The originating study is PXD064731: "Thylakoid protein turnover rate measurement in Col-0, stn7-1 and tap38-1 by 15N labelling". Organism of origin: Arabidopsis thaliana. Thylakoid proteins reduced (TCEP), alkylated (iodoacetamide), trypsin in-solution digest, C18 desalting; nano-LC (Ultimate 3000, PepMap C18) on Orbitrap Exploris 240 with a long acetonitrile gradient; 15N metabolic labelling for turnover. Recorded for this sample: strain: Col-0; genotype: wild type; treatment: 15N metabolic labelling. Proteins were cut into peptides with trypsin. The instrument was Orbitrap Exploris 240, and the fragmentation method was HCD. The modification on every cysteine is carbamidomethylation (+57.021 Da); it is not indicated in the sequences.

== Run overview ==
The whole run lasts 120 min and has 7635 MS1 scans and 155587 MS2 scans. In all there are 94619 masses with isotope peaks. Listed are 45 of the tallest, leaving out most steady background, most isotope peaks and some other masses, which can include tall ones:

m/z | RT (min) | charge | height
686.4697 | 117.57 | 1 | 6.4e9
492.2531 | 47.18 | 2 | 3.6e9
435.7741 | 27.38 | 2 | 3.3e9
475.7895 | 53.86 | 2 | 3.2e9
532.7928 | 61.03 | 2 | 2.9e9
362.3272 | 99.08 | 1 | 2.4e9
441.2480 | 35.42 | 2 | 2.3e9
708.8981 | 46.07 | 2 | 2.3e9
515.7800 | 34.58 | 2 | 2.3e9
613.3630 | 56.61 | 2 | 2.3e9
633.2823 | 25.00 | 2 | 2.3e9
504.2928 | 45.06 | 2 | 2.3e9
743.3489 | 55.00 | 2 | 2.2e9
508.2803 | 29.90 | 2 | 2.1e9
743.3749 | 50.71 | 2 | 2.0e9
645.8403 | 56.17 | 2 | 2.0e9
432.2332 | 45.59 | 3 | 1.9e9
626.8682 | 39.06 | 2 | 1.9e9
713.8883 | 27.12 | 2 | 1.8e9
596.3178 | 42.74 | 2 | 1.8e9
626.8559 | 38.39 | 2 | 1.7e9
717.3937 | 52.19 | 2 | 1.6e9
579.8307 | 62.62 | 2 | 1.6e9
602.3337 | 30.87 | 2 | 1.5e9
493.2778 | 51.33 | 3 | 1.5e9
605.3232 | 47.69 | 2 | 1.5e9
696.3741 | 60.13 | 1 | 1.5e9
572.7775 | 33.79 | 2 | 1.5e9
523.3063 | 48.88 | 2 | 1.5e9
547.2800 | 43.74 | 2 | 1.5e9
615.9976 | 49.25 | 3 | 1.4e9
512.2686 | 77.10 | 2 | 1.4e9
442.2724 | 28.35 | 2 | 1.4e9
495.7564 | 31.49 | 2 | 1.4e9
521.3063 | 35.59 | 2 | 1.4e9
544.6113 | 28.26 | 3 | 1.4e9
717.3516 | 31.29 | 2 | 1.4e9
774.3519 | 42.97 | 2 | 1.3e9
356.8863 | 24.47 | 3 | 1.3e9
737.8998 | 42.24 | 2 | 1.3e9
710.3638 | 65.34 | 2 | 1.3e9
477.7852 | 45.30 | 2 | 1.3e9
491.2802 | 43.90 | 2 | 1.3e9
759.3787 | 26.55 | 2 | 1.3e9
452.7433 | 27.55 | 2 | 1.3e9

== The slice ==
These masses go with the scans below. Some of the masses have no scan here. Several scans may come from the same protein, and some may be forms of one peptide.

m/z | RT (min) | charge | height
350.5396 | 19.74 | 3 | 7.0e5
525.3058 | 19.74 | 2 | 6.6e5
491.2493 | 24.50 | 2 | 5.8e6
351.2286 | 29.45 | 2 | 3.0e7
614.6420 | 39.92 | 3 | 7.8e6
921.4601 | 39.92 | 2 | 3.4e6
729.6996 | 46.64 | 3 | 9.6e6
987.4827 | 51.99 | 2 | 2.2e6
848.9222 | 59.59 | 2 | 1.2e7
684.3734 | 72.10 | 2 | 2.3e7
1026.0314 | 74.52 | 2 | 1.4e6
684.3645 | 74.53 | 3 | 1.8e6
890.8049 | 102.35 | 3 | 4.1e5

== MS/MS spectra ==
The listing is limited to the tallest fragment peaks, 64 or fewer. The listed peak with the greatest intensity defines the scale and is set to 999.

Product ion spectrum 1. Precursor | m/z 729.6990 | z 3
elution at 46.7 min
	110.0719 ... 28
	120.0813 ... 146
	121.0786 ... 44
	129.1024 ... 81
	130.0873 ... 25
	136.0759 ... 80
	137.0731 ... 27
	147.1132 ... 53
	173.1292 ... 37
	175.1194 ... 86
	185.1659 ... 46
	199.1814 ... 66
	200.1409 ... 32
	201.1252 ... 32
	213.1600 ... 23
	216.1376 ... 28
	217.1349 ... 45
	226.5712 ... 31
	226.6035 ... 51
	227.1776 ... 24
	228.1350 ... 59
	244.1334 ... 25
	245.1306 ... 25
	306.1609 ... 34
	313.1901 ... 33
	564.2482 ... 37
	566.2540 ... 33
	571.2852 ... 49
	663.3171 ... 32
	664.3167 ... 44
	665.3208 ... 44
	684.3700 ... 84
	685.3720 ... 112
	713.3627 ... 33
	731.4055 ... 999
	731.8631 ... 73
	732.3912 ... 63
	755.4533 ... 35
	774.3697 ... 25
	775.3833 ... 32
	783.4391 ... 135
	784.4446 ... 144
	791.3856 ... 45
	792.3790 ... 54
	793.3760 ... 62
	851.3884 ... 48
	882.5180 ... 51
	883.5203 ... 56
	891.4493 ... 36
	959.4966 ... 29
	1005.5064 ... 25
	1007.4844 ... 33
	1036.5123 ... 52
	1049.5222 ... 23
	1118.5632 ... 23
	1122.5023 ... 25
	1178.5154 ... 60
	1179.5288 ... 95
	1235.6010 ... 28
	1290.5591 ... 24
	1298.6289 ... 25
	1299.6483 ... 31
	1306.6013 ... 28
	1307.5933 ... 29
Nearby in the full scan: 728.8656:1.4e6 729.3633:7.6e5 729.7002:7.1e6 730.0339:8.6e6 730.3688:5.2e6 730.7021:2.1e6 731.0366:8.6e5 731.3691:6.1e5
Marked peaks:
- 175.1194: y1
- 306.1609: y2
- 564.2482: y4
- 571.2852: b5
- 663.3171: y5
- 684.3700: b6
- 783.4391: b7
Hits:
#1 GRLDEIVVQGDDVQVEEMR (probable)

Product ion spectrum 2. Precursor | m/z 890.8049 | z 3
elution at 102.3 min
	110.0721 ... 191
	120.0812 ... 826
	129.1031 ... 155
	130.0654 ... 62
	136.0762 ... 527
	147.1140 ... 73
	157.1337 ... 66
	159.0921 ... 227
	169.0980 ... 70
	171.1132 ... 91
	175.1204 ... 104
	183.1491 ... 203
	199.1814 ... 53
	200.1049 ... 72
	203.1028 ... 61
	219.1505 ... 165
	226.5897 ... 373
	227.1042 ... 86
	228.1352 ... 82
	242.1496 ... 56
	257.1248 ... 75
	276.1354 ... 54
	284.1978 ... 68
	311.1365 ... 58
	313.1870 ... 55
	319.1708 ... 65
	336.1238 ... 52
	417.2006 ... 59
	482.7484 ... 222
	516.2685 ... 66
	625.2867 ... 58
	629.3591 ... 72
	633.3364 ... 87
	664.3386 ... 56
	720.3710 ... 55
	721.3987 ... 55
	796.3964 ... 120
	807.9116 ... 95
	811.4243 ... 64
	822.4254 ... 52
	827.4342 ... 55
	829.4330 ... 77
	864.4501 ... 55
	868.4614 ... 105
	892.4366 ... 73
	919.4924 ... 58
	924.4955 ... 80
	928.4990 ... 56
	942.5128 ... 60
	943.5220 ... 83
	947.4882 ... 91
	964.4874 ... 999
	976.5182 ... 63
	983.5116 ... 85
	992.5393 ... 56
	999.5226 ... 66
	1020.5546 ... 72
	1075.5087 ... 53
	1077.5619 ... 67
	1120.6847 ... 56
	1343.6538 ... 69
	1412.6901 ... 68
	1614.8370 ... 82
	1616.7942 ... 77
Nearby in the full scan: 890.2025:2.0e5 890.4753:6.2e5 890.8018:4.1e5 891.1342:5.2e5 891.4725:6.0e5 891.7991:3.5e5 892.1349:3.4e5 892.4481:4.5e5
Marked peaks:
- 120.0812: Imm-F
- 136.0762: Imm-Y
- 169.0980: int(PA)
- 171.1132: int(LG)
- 175.1204: y1
- 203.1028: b2
- 284.1978: int(VIA)
- 319.1708: y3
- 417.2006: b4
- 482.7484: y9++
- 516.2685: b5
- 629.3591: b6
- 633.3364: y6
- 796.3964: y7
- 811.4243: b8-H2O
- 829.4330: b8
- 924.4955: b9-H2O
- 942.5128: b9
- 964.4874: y9
- 1077.5619: y10
Hits:
#1 TTVDVIAELLGFNGYIPAYNTVSGR (secure)

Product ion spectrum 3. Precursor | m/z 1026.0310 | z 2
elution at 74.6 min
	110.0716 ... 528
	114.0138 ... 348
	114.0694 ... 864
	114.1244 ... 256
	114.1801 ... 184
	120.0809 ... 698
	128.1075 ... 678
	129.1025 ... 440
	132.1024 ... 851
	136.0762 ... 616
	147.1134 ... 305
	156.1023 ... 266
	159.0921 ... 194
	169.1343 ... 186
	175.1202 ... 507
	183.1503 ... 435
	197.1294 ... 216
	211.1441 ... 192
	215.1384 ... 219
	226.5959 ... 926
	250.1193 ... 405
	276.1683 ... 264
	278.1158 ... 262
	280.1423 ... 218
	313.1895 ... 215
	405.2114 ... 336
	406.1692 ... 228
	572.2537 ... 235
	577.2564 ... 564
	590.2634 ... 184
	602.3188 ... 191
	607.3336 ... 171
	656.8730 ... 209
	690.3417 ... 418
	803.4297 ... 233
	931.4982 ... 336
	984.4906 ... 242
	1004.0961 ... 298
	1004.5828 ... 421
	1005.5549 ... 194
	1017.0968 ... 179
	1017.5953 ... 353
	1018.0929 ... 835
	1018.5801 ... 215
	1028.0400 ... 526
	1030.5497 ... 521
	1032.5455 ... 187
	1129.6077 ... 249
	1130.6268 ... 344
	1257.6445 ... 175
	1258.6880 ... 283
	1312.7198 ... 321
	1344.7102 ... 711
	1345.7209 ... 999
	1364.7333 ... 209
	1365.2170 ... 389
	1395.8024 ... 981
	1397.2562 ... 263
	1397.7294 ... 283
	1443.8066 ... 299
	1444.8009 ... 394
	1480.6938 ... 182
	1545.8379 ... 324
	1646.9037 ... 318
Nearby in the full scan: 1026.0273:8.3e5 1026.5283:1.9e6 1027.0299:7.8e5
Marked peaks:
- 136.0762: Imm-Y
- 175.1202: y1
- 250.1193: a2
- 276.1683: y2
- 278.1158: b2
- 405.2114: y3
- 406.1692: b3
- 577.2564: y5
- 590.2634: b5-H2O
- 690.3417: y6
- 803.4297: y7
- 931.4982: y8
- 1030.5497: y9
- 1129.6077: y10
- 1344.7102: y12
- 1345.7209: y12 13C
- 1443.8066: y13
- 1444.8009: y13 13C
Hits:
#1 NYQTTVSQVVQLLGDETR (secure)

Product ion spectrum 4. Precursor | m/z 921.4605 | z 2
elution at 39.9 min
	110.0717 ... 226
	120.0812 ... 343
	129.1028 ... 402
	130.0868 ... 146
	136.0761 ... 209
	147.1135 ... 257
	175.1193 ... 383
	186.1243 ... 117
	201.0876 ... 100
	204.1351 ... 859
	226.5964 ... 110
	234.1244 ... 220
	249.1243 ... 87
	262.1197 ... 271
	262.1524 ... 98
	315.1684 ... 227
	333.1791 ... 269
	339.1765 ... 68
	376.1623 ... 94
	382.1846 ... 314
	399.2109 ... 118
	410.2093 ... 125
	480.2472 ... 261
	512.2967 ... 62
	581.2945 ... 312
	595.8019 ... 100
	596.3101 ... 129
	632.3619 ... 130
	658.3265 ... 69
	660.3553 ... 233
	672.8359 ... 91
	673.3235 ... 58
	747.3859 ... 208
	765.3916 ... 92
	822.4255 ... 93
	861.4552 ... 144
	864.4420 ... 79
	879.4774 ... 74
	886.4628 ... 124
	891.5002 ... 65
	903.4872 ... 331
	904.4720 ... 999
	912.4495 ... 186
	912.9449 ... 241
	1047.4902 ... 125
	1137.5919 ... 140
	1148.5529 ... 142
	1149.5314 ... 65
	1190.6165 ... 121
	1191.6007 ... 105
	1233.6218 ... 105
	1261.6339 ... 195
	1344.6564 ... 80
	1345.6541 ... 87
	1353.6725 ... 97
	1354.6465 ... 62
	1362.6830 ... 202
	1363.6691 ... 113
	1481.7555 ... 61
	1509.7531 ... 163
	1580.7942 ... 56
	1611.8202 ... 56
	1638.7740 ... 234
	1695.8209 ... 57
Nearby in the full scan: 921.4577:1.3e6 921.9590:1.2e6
Marked peaks:
- 120.0812: Imm-F
- 129.1028: y1-H2O
- 130.0868: y1-NH3
- 147.1135: y1
- 186.1243: y2-H2O
- 204.1351: y2
- 234.1244: a2
- 249.1243: int(TF)
- 262.1197: b2
- 315.1684: y3-H2O
- 333.1791: y3
- 376.1623: b3
- 480.2472: y4
- 581.2945: y5
- 672.8359: b12-H2O++
- 673.3235: b12-NH3++
- 864.4420: y15++
- 912.4495: prec-H2O++
- 912.9449: prec-NH3++
- 1047.4902: b9
- 1137.5919: y10
- 1148.5529: b10
- 1233.6218: a11
- 1261.6339: b11
- 1344.6564: b12-H2O
- 1345.6541: b12-NH3
- 1353.6725: y12
- 1362.6830: b12
- 1509.7531: b13
- 1580.7942: y14
- 1638.7740: b14
- 1695.8209: b15
Hits:
#1 NFNITDRGETITFEGK (secure)

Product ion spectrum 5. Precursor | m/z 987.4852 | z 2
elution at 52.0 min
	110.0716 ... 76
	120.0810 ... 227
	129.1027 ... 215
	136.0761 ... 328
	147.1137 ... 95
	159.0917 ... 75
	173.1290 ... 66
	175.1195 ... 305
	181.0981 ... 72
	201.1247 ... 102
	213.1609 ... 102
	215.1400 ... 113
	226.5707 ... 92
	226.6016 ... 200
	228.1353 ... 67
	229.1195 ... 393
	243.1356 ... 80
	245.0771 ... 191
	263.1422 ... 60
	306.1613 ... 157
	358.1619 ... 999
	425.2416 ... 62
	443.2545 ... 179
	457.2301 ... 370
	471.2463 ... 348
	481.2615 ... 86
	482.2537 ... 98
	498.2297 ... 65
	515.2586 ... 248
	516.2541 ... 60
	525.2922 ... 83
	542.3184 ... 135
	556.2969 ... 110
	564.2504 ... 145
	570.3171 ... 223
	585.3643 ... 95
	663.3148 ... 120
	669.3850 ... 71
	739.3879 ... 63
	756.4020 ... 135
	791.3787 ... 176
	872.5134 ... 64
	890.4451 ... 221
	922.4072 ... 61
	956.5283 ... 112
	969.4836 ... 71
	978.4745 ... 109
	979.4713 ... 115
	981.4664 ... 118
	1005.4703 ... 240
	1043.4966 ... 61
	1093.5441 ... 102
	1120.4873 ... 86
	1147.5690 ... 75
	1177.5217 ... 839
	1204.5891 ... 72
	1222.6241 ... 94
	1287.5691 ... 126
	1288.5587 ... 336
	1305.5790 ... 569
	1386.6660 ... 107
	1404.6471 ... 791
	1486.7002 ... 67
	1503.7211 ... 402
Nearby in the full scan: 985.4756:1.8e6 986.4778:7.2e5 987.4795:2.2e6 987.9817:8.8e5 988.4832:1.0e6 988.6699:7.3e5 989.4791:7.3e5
Against scan 1, the neutral mass is about 213.12 Da lighter. Recurring here: scan 1's y1, y2, y4 and y5. Shifted by that mass: scan 1's b5 to 358.1619 (b3 here), b6 to 471.2463 (b4 here), b7 to 570.3171 (b5 here).
Marked peaks:
- 175.1195: y1
- 201.1247: a2
- 213.1609: int(IV)
- 215.1400: int(EI-CO)
- 228.1353: int(VQ)
- 229.1195: b2
- 243.1356: int(EI)
- 245.0771: int(DE)
- 306.1613: y2
- 358.1619: b3
- 443.2545: a4
- 457.2301: int(DEIV)
- 471.2463: b4
- 542.3184: a5
- 564.2504: y4
- 570.3171: b5
- 663.3148: y5
- 669.3850: b6
- 791.3787: y6
- 890.4451: y7
- 969.4836: b9
- 978.4745: prec-H2O++
- 1005.4703: y8
- 1177.5217: y10
- 1287.5691: y11-H2O
- 1288.5587: y11-NH3
- 1305.5790: y11
- 1404.6471: y12
- 1486.7002: y13-NH3
- 1503.7211: y13
Hits:
#1 LDEIVVQGDDVQVEEMR (secure)

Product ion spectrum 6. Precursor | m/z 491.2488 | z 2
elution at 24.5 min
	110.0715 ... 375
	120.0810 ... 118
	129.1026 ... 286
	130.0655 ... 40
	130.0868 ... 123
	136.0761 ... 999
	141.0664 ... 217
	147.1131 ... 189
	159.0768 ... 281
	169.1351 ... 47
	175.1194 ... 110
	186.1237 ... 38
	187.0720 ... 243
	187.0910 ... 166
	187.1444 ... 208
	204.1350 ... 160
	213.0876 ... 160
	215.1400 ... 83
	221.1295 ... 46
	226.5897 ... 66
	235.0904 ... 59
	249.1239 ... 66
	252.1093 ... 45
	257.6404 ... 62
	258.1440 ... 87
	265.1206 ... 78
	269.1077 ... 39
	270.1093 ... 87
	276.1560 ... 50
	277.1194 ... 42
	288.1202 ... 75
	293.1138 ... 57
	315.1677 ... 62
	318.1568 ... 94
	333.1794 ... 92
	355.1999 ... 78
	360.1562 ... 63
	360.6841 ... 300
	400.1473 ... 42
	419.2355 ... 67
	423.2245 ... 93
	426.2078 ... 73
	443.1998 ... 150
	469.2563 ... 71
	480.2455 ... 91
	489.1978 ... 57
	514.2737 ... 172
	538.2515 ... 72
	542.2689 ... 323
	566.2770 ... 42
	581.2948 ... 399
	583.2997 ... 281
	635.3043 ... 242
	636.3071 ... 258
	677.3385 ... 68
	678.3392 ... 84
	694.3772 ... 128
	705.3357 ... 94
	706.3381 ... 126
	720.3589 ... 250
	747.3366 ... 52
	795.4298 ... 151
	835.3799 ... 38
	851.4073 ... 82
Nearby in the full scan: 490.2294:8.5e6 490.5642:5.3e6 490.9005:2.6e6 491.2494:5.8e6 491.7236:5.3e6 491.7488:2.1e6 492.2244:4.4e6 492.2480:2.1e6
Relative to scan 4, this peptide measures about 860.42 Da lighter. Shared peaks include that scan's y1, y2, y3, y4 and y5. Moved by the same mass: scan 4's b9 to 187.0720 (b2 here), b15 to 835.3799 (b8 here).
Marked peaks:
- 120.0810: Imm-F
- 129.1026: y1-H2O
- 130.0868: y1-NH3
- 147.1131: y1
- 159.0768: a2
- 186.1237: y2-H2O
- 187.0720: b2
- 204.1350: y2
- 270.1093: b3-H2O
- 288.1202: b3
- 315.1677: y3-H2O
- 333.1794: y3
- 480.2455: y4
- 581.2948: y5
- 694.3772: y6
- 795.4298: y7
- 835.3799: b8
Hits:
#1 GETITFEGK (secure)
Likely interfering peptide: NRDGVYEPDFEK/3 at m/z 490.23, with y2 276.1560, y3 423.2245, b4 443.1998, y4 538.2515, b5 542.2689, y5 635.3043, b6 705.3357

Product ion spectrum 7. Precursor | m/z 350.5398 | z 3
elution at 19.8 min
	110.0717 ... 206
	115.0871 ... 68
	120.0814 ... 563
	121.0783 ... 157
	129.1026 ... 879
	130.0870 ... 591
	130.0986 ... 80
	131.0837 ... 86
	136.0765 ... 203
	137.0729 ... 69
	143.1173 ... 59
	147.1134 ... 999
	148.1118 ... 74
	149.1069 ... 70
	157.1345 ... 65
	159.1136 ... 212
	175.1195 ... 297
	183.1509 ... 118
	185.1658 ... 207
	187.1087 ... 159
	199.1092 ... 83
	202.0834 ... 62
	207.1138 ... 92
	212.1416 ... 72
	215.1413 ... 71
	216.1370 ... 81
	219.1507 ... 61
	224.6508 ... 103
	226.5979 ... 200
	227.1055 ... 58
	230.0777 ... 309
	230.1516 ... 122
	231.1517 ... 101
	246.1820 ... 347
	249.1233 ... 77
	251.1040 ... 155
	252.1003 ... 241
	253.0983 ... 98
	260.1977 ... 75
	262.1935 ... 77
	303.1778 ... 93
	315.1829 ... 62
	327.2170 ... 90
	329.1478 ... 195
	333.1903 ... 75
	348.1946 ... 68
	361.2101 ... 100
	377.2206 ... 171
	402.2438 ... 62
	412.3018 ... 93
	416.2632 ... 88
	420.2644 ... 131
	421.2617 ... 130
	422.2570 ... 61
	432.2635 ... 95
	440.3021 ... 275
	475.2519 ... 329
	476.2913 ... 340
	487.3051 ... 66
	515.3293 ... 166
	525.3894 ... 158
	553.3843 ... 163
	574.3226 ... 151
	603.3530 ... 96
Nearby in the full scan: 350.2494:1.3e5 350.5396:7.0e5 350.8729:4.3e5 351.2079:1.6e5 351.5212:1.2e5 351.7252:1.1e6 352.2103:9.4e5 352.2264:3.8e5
Marked peaks:
- 120.0814: Imm-F
- 129.1026: y1-H2O
- 130.0870: y1-NH3
- 147.1134: y1
- 212.1416: b2-H2O
- 230.1516: b2
- 246.1820: y2
- 329.1478: int(VND)
- 348.1946: int(TFV)
- 361.2101: y3
- 377.2206: b3
- 475.2519: y4
- 476.2913: b4
- 574.3226: y5
Hits:
#1 KTFVVNDVK (secure)

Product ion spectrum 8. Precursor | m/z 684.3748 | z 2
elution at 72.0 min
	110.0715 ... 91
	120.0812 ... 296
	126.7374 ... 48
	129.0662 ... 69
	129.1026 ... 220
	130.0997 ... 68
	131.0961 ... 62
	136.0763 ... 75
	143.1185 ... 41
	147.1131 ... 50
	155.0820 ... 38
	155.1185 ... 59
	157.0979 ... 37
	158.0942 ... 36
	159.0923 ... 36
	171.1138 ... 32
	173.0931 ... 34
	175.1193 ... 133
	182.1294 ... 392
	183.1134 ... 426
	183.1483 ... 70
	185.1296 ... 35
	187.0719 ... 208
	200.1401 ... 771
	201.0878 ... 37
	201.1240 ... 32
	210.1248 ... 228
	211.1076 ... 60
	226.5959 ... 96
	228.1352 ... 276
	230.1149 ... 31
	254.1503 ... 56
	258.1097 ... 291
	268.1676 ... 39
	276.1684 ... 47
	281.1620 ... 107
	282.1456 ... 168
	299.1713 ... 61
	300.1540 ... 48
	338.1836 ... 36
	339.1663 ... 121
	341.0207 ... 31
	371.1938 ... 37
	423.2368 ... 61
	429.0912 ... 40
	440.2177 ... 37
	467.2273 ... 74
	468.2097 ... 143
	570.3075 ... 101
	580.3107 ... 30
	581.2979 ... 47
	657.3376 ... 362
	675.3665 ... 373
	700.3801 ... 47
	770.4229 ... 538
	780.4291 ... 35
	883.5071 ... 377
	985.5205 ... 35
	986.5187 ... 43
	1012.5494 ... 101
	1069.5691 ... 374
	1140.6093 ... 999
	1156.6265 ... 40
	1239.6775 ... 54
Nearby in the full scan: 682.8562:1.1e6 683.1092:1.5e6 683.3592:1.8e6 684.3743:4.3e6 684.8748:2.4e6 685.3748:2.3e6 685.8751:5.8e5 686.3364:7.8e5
Marked peaks:
- 120.0812: Imm-F
- 129.0662: int(AG)
- 143.1185: int(VA-CO)
- 158.0942: y1-NH3
- 171.1138: int(VA)
- 175.1193: y1
- 183.1134: int(LS-H2O)
- 187.0719: int(GE)
- 200.1401: a2
- 201.1240: int(LS)
- 210.1248: b2-H2O
- 211.1076: b2-NH3
- 228.1352: b2
- 258.1097: int(AGE)
- 276.1684: y2
- 281.1620: b3-H2O
- 282.1456: b3-NH3
- 299.1713: b3
- 300.1540: int(GEI)
- 338.1836: b4-H2O
- 339.1663: b4-NH3
- 371.1938: int(AGEI)
- 423.2368: y3
- 467.2273: b5-H2O
- 468.2097: b5-NH3
- 570.3075: y4
- 580.3107: b6-H2O
- 581.2979: b6-NH3
- 657.3376: y5
- 675.3665: prec-H2O++
- 770.4229: y6
- 780.4291: b8-H2O
- 883.5071: y7
- 1012.5494: y8
- 1069.5691: y9
- 1140.6093: y10
- 1239.6775: y11
Hits:
#1 QVAGEILSFFTR (secure)

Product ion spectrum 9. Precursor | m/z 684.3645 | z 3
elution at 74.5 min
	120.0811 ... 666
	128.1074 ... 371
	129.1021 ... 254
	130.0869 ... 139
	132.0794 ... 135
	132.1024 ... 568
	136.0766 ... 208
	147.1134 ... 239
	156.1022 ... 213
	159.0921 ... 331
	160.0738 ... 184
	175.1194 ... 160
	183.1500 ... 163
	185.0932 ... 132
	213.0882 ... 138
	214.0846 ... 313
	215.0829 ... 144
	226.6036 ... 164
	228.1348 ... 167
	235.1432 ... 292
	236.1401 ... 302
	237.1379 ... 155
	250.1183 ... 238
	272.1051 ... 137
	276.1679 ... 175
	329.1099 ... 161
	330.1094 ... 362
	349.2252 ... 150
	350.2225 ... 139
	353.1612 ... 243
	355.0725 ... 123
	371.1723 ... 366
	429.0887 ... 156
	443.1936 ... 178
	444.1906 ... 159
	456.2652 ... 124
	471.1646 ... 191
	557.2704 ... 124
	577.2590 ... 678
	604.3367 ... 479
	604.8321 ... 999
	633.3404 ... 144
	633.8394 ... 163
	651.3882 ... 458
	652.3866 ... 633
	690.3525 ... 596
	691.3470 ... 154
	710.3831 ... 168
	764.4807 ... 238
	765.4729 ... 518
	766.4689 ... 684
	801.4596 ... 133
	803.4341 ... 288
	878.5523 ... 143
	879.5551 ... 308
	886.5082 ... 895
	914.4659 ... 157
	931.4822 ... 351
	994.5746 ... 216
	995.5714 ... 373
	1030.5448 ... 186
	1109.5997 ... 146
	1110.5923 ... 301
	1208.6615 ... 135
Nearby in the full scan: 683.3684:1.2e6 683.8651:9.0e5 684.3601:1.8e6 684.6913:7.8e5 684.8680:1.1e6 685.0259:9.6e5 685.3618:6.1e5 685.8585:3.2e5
The same neutral mass as scan 3, at another charge and at about the same time. Recurring here: scan 3's y1, y2, y5, y6, y7, y8 and y9.
Marked peaks:
- 136.0766: Imm-Y
- 175.1194: y1
- 250.1183: a2
- 276.1679: y2
- 577.2590: y5
- 690.3525: y6
- 803.4341: y7
- 914.4659: y8-NH3
- 931.4822: y8
- 1030.5448: y9
Hits:
#1 NYQTTVSQVVQLLGDETR (probable)

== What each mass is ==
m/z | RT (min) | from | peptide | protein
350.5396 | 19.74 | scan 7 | KTFVVNDVK | CCB1
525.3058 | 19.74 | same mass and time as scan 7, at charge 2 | KTFVVNDVK | CCB1
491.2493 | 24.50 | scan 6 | GETITFEGK | CCB1
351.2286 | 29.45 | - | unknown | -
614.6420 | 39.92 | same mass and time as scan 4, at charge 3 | NFNITDRGETITFEGK | CCB1
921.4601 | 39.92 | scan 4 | NFNITDRGETITFEGK | CCB1
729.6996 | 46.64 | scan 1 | GRLDEIVVQGDDVQVEEMR | CCB1
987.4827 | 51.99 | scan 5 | LDEIVVQGDDVQVEEMR | CCB1
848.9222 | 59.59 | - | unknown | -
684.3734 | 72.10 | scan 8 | QVAGEILSFFTR | CCB1
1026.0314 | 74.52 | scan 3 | NYQTTVSQVVQLLGDETR | At1g29670
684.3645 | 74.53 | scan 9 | NYQTTVSQVVQLLGDETR | At1g29670
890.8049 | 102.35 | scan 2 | TTVDVIAELLGFNGYIPAYNTVSGR | At1g29670

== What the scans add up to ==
- Scans 1, 4, 5, 6, 7 and 8: 6 peptides of Protein COFACTOR ASSEMBLY OF COMPLEX C SUBUNIT B CCB1, chloroplastic (CCB1, Q9LSE4). These scans cover residues 116-124, 129-140, 142-157 and 228-246 of its 267 residues.
- Scans 2, 3 and 9: 2 peptides of GDSL esterase/lipase At1g29670 (At1g29670, Q9C7N4). These scans cover residues 76-100 and 135-152 of its 363 residues.